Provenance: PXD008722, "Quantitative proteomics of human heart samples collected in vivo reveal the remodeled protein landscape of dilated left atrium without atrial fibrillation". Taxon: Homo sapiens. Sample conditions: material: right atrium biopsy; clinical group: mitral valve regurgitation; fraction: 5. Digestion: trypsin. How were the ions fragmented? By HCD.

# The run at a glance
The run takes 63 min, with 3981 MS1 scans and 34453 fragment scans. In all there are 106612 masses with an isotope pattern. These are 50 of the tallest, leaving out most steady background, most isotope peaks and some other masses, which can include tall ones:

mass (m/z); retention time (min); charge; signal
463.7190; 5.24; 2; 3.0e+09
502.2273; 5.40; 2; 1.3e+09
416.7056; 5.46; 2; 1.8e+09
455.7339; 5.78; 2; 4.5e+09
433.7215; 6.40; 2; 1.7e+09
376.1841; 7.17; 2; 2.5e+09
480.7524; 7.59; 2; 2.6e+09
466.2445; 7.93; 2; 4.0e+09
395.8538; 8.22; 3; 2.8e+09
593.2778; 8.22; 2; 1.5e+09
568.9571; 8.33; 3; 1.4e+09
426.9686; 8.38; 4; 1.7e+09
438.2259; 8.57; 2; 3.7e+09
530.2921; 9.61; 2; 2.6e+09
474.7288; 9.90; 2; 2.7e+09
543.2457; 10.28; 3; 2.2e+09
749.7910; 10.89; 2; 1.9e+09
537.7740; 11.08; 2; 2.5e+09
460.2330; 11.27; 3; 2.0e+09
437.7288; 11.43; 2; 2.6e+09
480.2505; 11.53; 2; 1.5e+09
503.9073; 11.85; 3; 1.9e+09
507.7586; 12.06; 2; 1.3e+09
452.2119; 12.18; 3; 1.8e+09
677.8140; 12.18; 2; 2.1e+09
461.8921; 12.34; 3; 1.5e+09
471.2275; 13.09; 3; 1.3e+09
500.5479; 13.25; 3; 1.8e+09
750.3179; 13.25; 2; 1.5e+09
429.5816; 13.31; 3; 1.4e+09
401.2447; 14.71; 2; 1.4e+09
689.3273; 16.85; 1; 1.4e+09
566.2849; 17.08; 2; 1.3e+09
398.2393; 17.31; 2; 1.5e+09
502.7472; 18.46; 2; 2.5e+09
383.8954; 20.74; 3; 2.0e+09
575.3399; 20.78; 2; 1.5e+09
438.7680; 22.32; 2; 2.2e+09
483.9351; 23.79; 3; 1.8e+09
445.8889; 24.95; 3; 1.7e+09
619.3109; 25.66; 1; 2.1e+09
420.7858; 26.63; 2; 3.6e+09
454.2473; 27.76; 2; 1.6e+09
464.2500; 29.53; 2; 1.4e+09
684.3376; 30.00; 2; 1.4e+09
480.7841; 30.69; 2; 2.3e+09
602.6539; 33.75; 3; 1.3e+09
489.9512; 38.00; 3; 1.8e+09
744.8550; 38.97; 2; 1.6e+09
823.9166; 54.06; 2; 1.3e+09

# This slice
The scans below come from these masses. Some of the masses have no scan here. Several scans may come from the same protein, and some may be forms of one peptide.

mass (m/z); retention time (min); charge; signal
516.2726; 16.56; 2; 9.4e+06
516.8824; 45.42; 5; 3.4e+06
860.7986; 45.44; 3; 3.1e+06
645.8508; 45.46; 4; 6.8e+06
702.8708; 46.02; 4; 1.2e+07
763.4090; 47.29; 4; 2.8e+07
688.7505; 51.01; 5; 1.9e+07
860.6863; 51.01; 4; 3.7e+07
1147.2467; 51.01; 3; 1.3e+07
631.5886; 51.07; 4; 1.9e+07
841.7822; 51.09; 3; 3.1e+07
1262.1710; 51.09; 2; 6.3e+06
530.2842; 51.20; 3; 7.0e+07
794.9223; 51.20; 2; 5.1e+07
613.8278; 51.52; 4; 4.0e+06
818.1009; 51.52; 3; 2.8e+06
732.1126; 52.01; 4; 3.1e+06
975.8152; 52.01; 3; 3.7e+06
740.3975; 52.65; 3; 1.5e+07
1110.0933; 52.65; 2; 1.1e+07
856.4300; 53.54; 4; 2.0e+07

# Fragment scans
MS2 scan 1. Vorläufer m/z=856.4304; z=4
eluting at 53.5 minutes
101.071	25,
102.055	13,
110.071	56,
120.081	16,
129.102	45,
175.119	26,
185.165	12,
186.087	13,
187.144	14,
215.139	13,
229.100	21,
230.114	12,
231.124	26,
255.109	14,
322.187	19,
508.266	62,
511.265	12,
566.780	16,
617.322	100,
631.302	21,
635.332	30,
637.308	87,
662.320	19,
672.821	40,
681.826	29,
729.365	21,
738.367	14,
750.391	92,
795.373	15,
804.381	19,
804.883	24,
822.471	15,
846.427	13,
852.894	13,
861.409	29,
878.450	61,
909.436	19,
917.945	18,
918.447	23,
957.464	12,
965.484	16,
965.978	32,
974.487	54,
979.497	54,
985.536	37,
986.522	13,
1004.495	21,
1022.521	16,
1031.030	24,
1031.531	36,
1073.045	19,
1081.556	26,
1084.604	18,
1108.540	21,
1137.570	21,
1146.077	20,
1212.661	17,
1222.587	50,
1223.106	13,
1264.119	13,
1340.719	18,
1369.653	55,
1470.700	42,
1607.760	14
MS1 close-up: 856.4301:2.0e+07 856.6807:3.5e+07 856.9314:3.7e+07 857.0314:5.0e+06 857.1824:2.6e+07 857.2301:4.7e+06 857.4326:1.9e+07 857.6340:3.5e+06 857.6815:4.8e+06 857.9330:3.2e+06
Annotation: 175.119 is y_1 | 322.187 is y_2 | 508.266 is y_3 | 637.308 is y_4 | 750.391 is y_5 | 878.450 is y_6 | 979.497 is y_7 | 1108.540 is y_8 | 1222.587 is y_9 | 1369.653 is y_10 | 1470.700 is y_11 | 1607.760 is y_12 | 804.381 is y_12++ | 861.409 is y_13++ | 917.945 is y_14++ | 974.487 is y_15++ | 1031.030 is y_16++ | 1081.556 is y_17++ | 1146.077 is y_18++ | 635.332 is b_5 | 846.427 is b_7 | 1004.495 is b_9 | 566.780 is b_10++ | 631.302 is b_11++ | 681.826 is b_12++ | 738.367 is b_13++ | 795.373 is y_12-H2O++ | 852.894 is y_13-NH3++ | 909.436 is y_14-NH3++ | 965.484 is y_15-H2O++ | 965.978 is y_15-NH3++ | 1022.521 is y_16-NH3++ | 1073.045 is y_17-NH3++ | 1137.570 is y_18-NH3++ | 617.322 is b_5-H2O | 672.821 is b_12-H2O++ | 729.365 is b_13-H2O++ | 1264.119 is b_22-H2O++ | 229.100 is a_2 | 187.144 is int TI-CO | 215.139 is int TI | 230.114 is int TQ | 101.071 is Q immonium | 102.055 is E immonium | 110.071 is H immonium | 120.081 is F immonium | 804.883 is y_12++ isotope | 918.447 is y_14++ isotope | 1031.531 is y_16++ isotope
Rank 1: C(+39.99)IIKHPNGTQETILLNHTFNETQIEWFR
Confidence: 0.70
From: Aconitate hydratase, mitochondrial (ACO2, Q99798), if the peptide is right

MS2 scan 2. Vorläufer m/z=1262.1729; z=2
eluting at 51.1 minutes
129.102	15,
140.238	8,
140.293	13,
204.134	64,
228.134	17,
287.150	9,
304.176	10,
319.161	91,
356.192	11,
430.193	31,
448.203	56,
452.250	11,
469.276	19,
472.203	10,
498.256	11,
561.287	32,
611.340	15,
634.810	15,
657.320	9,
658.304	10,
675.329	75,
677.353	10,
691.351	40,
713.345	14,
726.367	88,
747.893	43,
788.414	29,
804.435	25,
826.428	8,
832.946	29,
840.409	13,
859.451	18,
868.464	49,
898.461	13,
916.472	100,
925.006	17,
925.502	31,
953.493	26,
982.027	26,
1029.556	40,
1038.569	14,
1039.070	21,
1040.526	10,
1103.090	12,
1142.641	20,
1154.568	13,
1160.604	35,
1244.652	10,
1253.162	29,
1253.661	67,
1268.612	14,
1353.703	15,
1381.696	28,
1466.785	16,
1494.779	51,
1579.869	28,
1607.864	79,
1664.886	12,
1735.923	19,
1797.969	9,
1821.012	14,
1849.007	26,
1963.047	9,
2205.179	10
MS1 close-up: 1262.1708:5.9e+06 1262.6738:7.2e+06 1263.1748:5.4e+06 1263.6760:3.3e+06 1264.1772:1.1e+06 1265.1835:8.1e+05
Annotation: 204.134 is y_2 | 319.161 is y_3 | 448.203 is y_4 | 561.287 is y_5 | 675.329 is y_6 | 788.414 is y_7 | 859.451 is y_8 | 916.472 is y_9 | 1029.556 is y_10 | 1142.641 is y_11 | 1797.969 is y_17 | 304.176 is b_2 | 498.256 is b_4 | 611.340 is b_5 | 726.367 is b_6 | 840.409 is b_7 | 953.493 is b_8 | 1040.526 is b_9 | 1154.568 is b_10 | 1268.612 is b_11 | 634.810 is b_11++ | 1381.696 is b_12 | 691.351 is b_12++ | 1494.779 is b_13 | 747.893 is b_13++ | 1607.864 is b_14 | 804.435 is b_14++ | 1664.886 is b_15 | 832.946 is b_15++ | 1735.923 is b_16 | 868.464 is b_16++ | 1849.007 is b_17 | 925.006 is b_17++ | 1963.047 is b_18 | 982.027 is b_18++ | 1038.569 is b_19++ | 2205.179 is b_20 | 1103.090 is b_20++ | 1160.604 is b_21++ | 129.102 is y_1-H2O | 430.193 is y_4-H2O | 657.320 is y_6-H2O | 658.304 is y_6-NH3 | 898.461 is y_9-H2O | 1466.785 is y_14-NH3 | 287.150 is b_2-NH3 | 925.502 is a_8 | 1353.703 is a_12 | 1579.869 is a_14 | 1821.012 is a_17 | 1253.162 is precursor-H2O++ | 1253.661 is precursor-NH3++ | 228.134 is int NI | 356.192 is int GAIN | 472.203 is int NIEN(+0.98) | 1039.070 is b_19++ isotope
Rank 1: FRGHLDNISNNLLIGAINIEN(+0.98)GK
Confidence: 0.99
From: Aconitate hydratase, mitochondrial (ACO2, Q99798)

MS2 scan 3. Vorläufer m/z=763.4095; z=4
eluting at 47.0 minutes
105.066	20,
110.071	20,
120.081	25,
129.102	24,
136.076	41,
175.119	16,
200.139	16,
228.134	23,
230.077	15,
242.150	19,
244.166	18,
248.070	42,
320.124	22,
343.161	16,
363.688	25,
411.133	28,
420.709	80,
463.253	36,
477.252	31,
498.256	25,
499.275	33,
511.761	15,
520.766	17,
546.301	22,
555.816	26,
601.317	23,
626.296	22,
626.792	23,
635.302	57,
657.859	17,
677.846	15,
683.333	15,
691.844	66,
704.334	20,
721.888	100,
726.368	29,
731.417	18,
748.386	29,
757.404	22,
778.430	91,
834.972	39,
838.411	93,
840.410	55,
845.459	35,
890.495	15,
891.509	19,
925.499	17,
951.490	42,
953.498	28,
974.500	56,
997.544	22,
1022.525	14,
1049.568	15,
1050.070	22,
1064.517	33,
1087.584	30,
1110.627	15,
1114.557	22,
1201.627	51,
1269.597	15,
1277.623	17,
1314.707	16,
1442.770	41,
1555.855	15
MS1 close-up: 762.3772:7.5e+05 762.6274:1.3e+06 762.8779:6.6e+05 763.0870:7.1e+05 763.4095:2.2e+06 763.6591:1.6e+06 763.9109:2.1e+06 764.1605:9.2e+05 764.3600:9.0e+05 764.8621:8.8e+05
Compared with scan 2, this peptide measures about 527.28 Da heavier. Shared peaks include that scan's b_4, b_6, b_7 and b_8. Shifted by that mass: that scan's y_2 to 731.417 (y_7 here).
Annotation: 175.119 is y_1 | 546.301 is y_5 | 731.417 is y_7 | 845.459 is y_8 | 974.500 is y_9 | 1087.584 is y_10 | 1201.627 is y_11 | 601.317 is y_11++ | 1314.707 is y_12 | 657.859 is y_12++ | 1442.770 is y_14 | 721.888 is y_14++ | 1555.855 is y_15 | 778.430 is y_15++ | 834.972 is y_16++ | 891.509 is y_17++ | 1049.568 is y_20++ | 498.256 is b_4 | 726.368 is b_6 | 363.688 is b_6++ | 840.410 is b_7 | 420.709 is b_7++ | 953.498 is b_8 | 477.252 is b_8++ | 520.766 is b_9++ | 1269.597 is b_11 | 635.302 is b_11++ | 691.844 is b_12++ | 748.386 is b_13++ | 925.499 is b_17++ | 997.544 is y_19-NH3++ | 1022.525 is b_9-H2O | 511.761 is b_9-H2O++ | 626.296 is b_11-H2O++ | 626.792 is b_11-NH3++ | 683.333 is b_12-NH3++ | 200.139 is int KA | 228.134 is int NI | 230.077 is int DN | 242.150 is int IGA | 343.161 is int LDN | 110.071 is H immonium | 120.081 is F immonium | 1050.070 is y_20++ isotope
Rank 1: FRGHLDNISNN(+0.98)LLIGAINIENGKANSVR
Confidence: 0.65
Lower-ranked matches: FRGHLDNISN(+0.98)NLLIGAINIENGKANSVR (0.30)
Same sequence; the site is what is uncertain.
From: Aconitate hydratase, mitochondrial (ACO2, Q99798)

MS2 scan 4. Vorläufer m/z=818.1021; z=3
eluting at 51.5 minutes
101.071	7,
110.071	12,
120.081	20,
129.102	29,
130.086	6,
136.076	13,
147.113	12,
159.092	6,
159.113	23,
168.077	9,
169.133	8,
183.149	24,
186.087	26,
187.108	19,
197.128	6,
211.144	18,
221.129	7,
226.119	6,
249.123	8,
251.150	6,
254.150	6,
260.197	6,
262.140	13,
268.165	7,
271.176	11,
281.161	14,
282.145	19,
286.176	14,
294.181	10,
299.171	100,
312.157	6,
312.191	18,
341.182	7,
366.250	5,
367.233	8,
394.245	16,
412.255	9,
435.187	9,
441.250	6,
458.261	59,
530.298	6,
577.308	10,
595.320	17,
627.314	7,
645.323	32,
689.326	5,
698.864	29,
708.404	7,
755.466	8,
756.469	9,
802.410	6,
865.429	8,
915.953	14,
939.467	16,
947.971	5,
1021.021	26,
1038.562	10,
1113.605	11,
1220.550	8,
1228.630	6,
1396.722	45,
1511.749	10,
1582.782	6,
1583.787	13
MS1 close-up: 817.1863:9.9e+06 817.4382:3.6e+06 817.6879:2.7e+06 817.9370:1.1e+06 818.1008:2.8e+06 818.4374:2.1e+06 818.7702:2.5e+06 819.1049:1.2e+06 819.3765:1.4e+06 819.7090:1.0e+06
Annotation: 147.113 is y_1 | 262.140 is y_2 | 458.261 is y_4 | 595.320 is y_5 | 708.404 is y_6 | 1113.605 is y_9 | 1228.630 is y_10 | 1396.722 is y_12 | 698.864 is y_12++ | 1511.749 is y_13 | 1582.782 is y_14 | 865.429 is y_15++ | 915.953 is y_16++ | 1021.021 is y_18++ | 186.087 is b_2 | 299.171 is b_3 | 412.255 is b_4 | 129.102 is y_1-H2O | 130.086 is y_1-NH3 | 577.308 is y_5-H2O | 168.077 is b_2-H2O | 281.161 is b_3-H2O | 282.145 is b_3-NH3 | 394.245 is b_4-H2O | 1038.562 is b_10-H2O | 101.071 is a_1 | 271.176 is a_3 | 169.133 is int PV-CO | 183.149 is int LP-CO | 197.128 is int PV | 211.144 is int LP | 221.129 is int TF-CO | 249.123 is int TF | 251.150 is int IH | 294.181 is int PLT-H2O | 312.157 is int PVD | 312.191 is int PLT | 435.187 is int TFAD | 530.298 is int PLTFA | 645.323 is int PLTFAD | 689.326 is int PADYNK | 110.071 is H immonium | 120.081 is F immonium | 136.076 is Y immonium
Rank 1: QGLLPLTFADPADYNKIHPVDK
Confidence: 0.99
From: Aconitate hydratase, mitochondrial (ACO2, Q99798)

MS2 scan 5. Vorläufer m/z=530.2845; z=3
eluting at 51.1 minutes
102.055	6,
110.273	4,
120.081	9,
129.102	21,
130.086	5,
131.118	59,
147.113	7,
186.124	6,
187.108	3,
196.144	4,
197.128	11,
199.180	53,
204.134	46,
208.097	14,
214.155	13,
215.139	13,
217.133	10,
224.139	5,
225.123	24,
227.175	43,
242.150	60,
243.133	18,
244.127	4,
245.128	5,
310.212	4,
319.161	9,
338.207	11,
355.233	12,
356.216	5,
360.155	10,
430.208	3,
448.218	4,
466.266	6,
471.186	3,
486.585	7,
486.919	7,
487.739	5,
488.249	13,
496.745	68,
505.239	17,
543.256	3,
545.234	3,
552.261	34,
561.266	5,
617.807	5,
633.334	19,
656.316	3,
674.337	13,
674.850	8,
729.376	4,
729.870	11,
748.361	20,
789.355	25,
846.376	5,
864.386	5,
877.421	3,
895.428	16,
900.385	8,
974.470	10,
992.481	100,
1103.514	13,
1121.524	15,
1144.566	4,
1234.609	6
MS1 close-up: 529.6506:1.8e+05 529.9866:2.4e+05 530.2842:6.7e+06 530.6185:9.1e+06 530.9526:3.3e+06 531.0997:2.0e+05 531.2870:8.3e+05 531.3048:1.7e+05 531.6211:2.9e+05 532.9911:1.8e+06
Annotation: 147.113 is y_1 | 204.134 is y_2 | 319.161 is y_3 | 505.239 is y_4 | 633.334 is y_5 | 748.361 is y_6 | 895.428 is y_7 | 448.218 is y_7++ | 992.481 is y_8 | 496.745 is y_8++ | 1121.524 is y_9 | 561.266 is y_9++ | 1234.609 is y_10 | 617.807 is y_10++ | 242.150 is b_2 | 355.233 is b_3 | 129.102 is y_1-H2O | 130.086 is y_1-NH3 | 186.124 is y_2-H2O | 187.108 is y_2-NH3 | 877.421 is y_7-H2O | 974.470 is y_8-H2O | 487.739 is y_8-H2O++ | 1103.514 is y_9-H2O | 552.261 is y_9-H2O++ | 729.376 is y_12-H2O++ | 729.870 is y_12-NH3++ | 224.139 is b_2-H2O | 225.123 is b_2-NH3 | 338.207 is b_3-NH3 | 214.155 is a_2 | 199.180 is int LL-CO | 215.139 is int LE-CO | 217.133 is int PF-CO | 227.175 is int LL | 243.133 is int LE | 244.127 is int DK | 245.128 is int PF | 356.216 is int LLE | 360.155 is int PFD | 430.208 is int DKW | 488.249 is int PFDK | 545.234 is int DKWD | 789.355 is int PFDKWD | 102.055 is E immonium | 120.081 is F immonium
Rank 1: LQLLEPFDKWDGK
Confidence: 0.99
From: Aconitate hydratase, mitochondrial (ACO2, Q99798)

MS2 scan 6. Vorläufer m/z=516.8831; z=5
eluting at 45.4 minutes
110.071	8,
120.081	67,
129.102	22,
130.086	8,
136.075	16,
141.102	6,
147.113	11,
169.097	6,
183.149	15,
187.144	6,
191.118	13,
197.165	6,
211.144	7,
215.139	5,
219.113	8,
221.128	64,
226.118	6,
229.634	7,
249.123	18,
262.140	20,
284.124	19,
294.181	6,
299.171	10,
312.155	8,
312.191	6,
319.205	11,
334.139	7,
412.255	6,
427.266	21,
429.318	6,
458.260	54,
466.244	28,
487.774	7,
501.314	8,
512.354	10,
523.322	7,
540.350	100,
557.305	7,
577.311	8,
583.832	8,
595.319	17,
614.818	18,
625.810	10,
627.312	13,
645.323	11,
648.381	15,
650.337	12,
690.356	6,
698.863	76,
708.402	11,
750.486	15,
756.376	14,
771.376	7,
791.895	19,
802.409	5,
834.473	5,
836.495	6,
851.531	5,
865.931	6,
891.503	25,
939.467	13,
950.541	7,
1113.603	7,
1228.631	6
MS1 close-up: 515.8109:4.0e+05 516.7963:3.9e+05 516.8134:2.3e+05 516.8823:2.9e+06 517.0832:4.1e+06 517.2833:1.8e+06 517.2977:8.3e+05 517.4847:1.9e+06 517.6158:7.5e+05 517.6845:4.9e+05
Relative to scan 4, the neutral mass is about 128.09 Da heavier. Recurring here: that scan's y_1, y_2, y_4, y_5, y_6, y_9, y_10 and y_12++. Moved by the same mass: scan 4's b_3 to 427.266 (b_4 here), b_4 to 540.350 (b_5 here).
Annotation: 147.113 is y_1 | 262.140 is y_2 | 458.260 is y_4 | 229.634 is y_4++ | 595.319 is y_5 | 708.402 is y_6 | 836.495 is y_7 | 950.541 is y_8 | 1113.603 is y_9 | 557.305 is y_9++ | 1228.631 is y_10 | 614.818 is y_10++ | 650.337 is y_11++ | 698.863 is y_12++ | 466.244 is y_12+++ | 756.376 is y_13++ | 791.895 is y_14++ | 427.266 is b_4 | 540.350 is b_5 | 319.205 is b_6++ | 750.486 is b_7 | 851.531 is b_8 | 129.102 is y_1-H2O | 130.086 is y_1-NH3 | 577.311 is y_5-H2O | 690.356 is y_12-NH3++ | 120.081 is b_2-H2O++ | 523.322 is b_5-NH3 | 583.832 is b_11-H2O++ | 512.354 is a_5 | 141.102 is int PA-CO | 169.097 is int PA | 183.149 is int LP-CO | 187.144 is int LT-CO | 191.118 is int FA-CO | 211.144 is int LP | 215.139 is int LT | 219.113 is int FA | 221.128 is int TF-CO | 249.123 is int TF | 284.124 is int ADP | 294.181 is int PLT-H2O | 299.171 is int QGL | 312.155 is int PVD | 312.191 is int PLT | 334.139 is int FAD | 412.255 is int QGLL | 645.323 is int PLTFAD | 110.071 is H immonium | 136.075 is Y immonium
Rank 1: KQGLLPLTFADPADYNKIHPVDK
Confidence: 0.99
From: Aconitate hydratase, mitochondrial (ACO2, Q99798)

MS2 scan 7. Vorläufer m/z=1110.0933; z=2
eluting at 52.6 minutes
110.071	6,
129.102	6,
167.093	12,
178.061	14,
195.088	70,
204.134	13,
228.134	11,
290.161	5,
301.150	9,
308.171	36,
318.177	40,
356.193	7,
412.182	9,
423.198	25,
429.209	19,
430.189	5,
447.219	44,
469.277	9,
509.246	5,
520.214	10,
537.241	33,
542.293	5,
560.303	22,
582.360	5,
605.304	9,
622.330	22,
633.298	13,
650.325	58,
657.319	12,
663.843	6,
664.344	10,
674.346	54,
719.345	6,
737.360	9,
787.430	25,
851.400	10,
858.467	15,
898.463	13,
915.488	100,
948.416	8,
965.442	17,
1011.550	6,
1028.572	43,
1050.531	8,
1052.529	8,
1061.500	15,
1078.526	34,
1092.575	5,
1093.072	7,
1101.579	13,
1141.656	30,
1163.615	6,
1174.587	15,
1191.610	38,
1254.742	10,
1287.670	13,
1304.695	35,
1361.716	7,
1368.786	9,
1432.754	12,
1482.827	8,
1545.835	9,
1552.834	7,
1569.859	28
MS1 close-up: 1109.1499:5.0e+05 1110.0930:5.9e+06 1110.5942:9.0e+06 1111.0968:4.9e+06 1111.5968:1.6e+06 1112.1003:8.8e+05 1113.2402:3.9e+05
Annotation: 204.134 is y_2 | 318.177 is y_3 | 447.219 is y_4 | 560.303 is y_5 | 674.346 is y_6 | 787.430 is y_7 | 858.467 is y_8 | 915.488 is y_9 | 1028.572 is y_10 | 1141.656 is y_11 | 1254.742 is y_12 | 1368.786 is y_13 | 1482.827 is y_14 | 1569.859 is y_15 | 195.088 is b_2 | 308.171 is b_3 | 423.198 is b_4 | 537.241 is b_5 | 650.325 is b_6 | 737.360 is b_7 | 851.400 is b_8 | 965.442 is b_9 | 1078.526 is b_10 | 1191.610 is b_11 | 1304.695 is b_12 | 1361.716 is b_13 | 1432.754 is b_14 | 1545.835 is b_15 | 129.102 is y_1-H2O | 301.150 is y_3-NH3 | 429.209 is y_4-H2O | 430.189 is y_4-NH3 | 542.293 is y_5-H2O | 657.319 is y_6-NH3 | 898.463 is y_9-NH3 | 1011.550 is y_10-NH3 | 1552.834 is y_15-NH3 | 290.161 is b_3-H2O | 520.214 is b_5-NH3 | 633.298 is b_6-NH3 | 719.345 is b_7-H2O | 948.416 is b_9-NH3 | 1061.500 is b_10-NH3 | 1174.587 is b_11-NH3 | 1287.670 is b_12-NH3 | 167.093 is a_2 | 509.246 is a_5 | 622.330 is a_6 | 1050.531 is a_10 | 1163.615 is a_11 | 1101.579 is precursor-NH3++ | 228.134 is int NI | 356.193 is int GAIN | 110.071 is H immonium
Rank 1: GHLDNISNNLLIGAINIENGK
Confidence: 0.99
From: Aconitate hydratase, mitochondrial (ACO2, Q99798)

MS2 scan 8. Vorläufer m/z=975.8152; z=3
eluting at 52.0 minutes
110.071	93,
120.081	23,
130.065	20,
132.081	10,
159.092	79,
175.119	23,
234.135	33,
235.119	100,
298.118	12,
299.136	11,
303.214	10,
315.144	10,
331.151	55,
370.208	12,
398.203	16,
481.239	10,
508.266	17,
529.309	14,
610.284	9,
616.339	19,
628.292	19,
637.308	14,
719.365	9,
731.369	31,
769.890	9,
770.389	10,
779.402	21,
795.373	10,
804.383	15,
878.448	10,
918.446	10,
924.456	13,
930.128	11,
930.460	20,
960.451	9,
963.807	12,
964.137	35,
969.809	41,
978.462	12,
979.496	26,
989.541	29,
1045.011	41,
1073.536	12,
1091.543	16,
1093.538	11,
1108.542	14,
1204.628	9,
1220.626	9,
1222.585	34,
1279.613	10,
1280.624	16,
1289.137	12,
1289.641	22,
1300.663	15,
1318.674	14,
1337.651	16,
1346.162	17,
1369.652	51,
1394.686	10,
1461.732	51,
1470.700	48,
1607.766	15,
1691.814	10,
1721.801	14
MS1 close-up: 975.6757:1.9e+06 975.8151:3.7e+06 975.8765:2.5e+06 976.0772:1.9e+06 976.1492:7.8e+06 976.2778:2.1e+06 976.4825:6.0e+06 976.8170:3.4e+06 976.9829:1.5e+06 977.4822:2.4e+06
Annotation: 175.119 is y_1 | 508.266 is y_3 | 637.308 is y_4 | 878.448 is y_6 | 979.496 is y_7 | 1108.542 is y_8 | 1222.585 is y_9 | 1369.652 is y_10 | 1470.700 is y_11 | 1607.766 is y_12 | 804.383 is y_12++ | 1721.801 is y_13 | 1289.137 is y_21++ | 1346.162 is y_22++ | 1394.686 is y_23++ | 930.128 is y_23+++ | 235.119 is b_2 | 978.462 is b_9 | 1091.543 is b_10 | 1204.628 is b_11 | 1318.674 is b_12 | 795.373 is y_12-H2O++ | 1280.624 is y_21-NH3++ | 1337.651 is y_22-NH3++ | 331.151 is b_3-H2O | 960.451 is b_9-H2O | 1073.536 is b_10-H2O | 1300.663 is b_12-H2O | 719.365 is b_13-H2O++ | 769.890 is b_14-H2O++ | 969.809 is precursor-H2O+++ | 110.071 is H immonium | 120.081 is F immonium | 159.092 is W immonium | 770.389 is b_14-H2O++ isotope | 930.460 is y_23+++ isotope | 1289.641 is y_21++ isotope
Rank 1: HPNGTQETILLNHTFNETQIEWFR
Confidence: 0.99
From: Aconitate hydratase, mitochondrial (ACO2, Q99798)

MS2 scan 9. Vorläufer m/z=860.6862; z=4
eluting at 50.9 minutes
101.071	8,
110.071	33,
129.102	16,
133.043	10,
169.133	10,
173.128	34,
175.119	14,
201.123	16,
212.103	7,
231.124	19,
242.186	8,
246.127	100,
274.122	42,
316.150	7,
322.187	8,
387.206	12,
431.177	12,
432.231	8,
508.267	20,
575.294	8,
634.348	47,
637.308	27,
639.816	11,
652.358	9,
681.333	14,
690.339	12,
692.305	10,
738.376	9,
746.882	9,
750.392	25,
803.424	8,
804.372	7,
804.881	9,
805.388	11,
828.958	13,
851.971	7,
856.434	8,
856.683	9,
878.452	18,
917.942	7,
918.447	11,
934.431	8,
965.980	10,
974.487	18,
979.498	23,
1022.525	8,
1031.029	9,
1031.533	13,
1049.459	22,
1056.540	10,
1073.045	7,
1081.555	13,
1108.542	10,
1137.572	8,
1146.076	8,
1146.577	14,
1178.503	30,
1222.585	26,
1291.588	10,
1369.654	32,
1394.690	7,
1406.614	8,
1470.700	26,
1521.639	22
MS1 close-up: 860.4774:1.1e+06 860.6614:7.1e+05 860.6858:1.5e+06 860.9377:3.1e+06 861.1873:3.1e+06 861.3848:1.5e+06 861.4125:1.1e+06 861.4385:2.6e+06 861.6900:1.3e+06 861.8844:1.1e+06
Against scan 8, the neutral mass is about 514.29 Da heavier. Shared peaks include that scan's y_4, y_6, y_7, y_8, y_9, y_10, y_11 and y_23++.
Annotation: 175.119 is y_1 | 322.187 is y_2 | 508.267 is y_3 | 637.308 is y_4 | 750.392 is y_5 | 878.452 is y_6 | 979.498 is y_7 | 1108.542 is y_8 | 1222.585 is y_9 | 1369.654 is y_10 | 1470.700 is y_11 | 917.942 is y_14++ | 974.487 is y_15++ | 1031.029 is y_16++ | 1081.555 is y_17++ | 1146.076 is y_18++ | 1394.690 is y_23++ | 274.122 is b_2 | 387.206 is b_3 | 652.358 is b_5 | 432.231 is b_7++ | 575.294 is b_10++ | 639.816 is b_11++ | 690.339 is b_12++ | 746.882 is b_13++ | 803.424 is b_14++ | 965.980 is y_15-NH3++ | 1022.525 is y_16-NH3++ | 1073.045 is y_17-NH3++ | 1137.572 is y_18-NH3++ | 634.348 is b_5-H2O | 681.333 is b_12-H2O++ | 133.043 is a_1 | 246.127 is a_2 | 856.434 is precursor-NH3++++ | 212.103 is int PN | 242.186 is int IK | 101.071 is Q immonium | 110.071 is H immonium | 856.683 is precursor-NH3++++ isotope | 918.447 is y_14++ isotope | 1031.533 is y_16++ isotope | 1146.577 is y_18++ isotope
Rank 1: C(+57.02)IIKHPNGTQETILLNHTFNETQIEWFR
Confidence: 0.99
From: Aconitate hydratase, mitochondrial (ACO2, Q99798)

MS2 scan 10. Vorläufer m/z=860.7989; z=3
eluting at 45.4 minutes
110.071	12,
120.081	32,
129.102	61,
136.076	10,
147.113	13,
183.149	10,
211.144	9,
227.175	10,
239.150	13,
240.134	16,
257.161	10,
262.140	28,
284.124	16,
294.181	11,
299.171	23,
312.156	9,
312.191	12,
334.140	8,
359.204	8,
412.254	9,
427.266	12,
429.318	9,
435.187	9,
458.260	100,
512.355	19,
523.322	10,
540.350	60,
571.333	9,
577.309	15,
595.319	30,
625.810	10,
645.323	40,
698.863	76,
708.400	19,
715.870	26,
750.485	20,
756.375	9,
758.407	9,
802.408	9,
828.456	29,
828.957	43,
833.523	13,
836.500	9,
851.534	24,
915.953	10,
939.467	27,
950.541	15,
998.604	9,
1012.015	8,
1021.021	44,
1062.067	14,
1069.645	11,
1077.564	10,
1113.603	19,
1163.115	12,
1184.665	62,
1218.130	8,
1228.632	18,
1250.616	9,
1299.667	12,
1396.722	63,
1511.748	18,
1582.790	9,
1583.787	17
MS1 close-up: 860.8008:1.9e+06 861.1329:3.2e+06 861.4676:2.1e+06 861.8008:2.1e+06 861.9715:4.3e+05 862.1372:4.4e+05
The same neutral mass as scan 6, at another charge and at about the same time. Recurring here: scan 6's y_5, y_6, y_7, y_8, y_9, y_10, y_12++ and y_13++.
Annotation: 147.113 is y_1 | 262.140 is y_2 | 458.260 is y_4 | 595.319 is y_5 | 708.400 is y_6 | 836.500 is y_7 | 950.541 is y_8 | 1113.603 is y_9 | 1228.632 is y_10 | 1299.667 is y_11 | 1396.722 is y_12 | 698.863 is y_12++ | 1511.748 is y_13 | 756.375 is y_13++ | 1582.790 is y_14 | 915.953 is y_16++ | 1021.021 is y_18++ | 1077.564 is y_19++ | 257.161 is b_2 | 427.266 is b_4 | 540.350 is b_5 | 750.485 is b_7 | 851.534 is b_8 | 998.604 is b_9 | 1069.645 is b_10 | 1184.665 is b_11 | 1062.067 is b_19++ | 129.102 is y_1-H2O | 577.309 is y_5-H2O | 1012.015 is y_18-H2O++ | 1218.130 is y_22-NH3++ | 239.150 is b_2-H2O | 240.134 is b_2-NH3 | 120.081 is b_2-H2O++ | 523.322 is b_5-NH3 | 833.523 is b_8-H2O | 512.355 is a_5 | 183.149 is int LP-CO | 211.144 is int LP | 227.175 is int LL | 284.124 is int ADP | 294.181 is int PLT-H2O | 299.171 is int QGL | 312.156 is int PVD | 312.191 is int PLT | 334.140 is int FAD | 412.254 is int QGLL | 435.187 is int TFAD | 645.323 is int PLTFAD | 110.071 is H immonium | 136.076 is Y immonium | 1583.787 is y_14 isotope
Rank 1: KQGLLPLTFADPADYNKIHPVDK
Confidence: 0.99
From: Aconitate hydratase, mitochondrial (ACO2, Q99798)

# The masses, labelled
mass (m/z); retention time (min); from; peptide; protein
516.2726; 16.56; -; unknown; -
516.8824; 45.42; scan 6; KQGLLPLTFADPADYNKIHPVDK; ACO2
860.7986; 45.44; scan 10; KQGLLPLTFADPADYNKIHPVDK; ACO2
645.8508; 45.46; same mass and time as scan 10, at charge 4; KQGLLPLTFADPADYNKIHPVDK; ACO2
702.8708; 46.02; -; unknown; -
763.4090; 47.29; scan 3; FRGHLDNISNN(+0.98)LLIGAINIENGKANSVR (site uncertain); ACO2
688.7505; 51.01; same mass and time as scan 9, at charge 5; C(+57.02)IIKHPNGTQETILLNHTFNETQIEWFR; ACO2
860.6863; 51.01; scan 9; C(+57.02)IIKHPNGTQETILLNHTFNETQIEWFR; ACO2
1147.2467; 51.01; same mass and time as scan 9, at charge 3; C(+57.02)IIKHPNGTQETILLNHTFNETQIEWFR; ACO2
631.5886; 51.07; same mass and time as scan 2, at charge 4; FRGHLDNISNNLLIGAINIEN(+0.98)GK; ACO2
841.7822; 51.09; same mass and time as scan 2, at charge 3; FRGHLDNISNNLLIGAINIEN(+0.98)GK; ACO2
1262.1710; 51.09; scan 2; FRGHLDNISNNLLIGAINIEN(+0.98)GK; ACO2
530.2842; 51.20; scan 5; LQLLEPFDKWDGK; ACO2
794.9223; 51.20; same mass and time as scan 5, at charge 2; LQLLEPFDKWDGK; ACO2
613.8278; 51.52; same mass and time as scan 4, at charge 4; QGLLPLTFADPADYNKIHPVDK; ACO2
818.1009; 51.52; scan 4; QGLLPLTFADPADYNKIHPVDK; ACO2
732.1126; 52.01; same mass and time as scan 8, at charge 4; HPNGTQETILLNHTFNETQIEWFR; ACO2
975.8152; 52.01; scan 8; HPNGTQETILLNHTFNETQIEWFR; ACO2
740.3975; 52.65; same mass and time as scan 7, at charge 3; GHLDNISNNLLIGAINIENGK; ACO2
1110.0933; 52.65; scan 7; GHLDNISNNLLIGAINIENGK; ACO2
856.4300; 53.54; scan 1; C(+39.99)IIKHPNGTQETILLNHTFNETQIEWFR (uncertain); ACO2, if the peptide is right

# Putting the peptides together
- Scans 2, 3, 4, 5, 6, 7, 8, 9 and 10: 8 peptides of Aconitate hydratase, mitochondrial (ACO2, Q99798). These scans cover residues 565-577, 606-633, 701-723 and 740-767 of its 780 residues. Scan 1 may belong here too.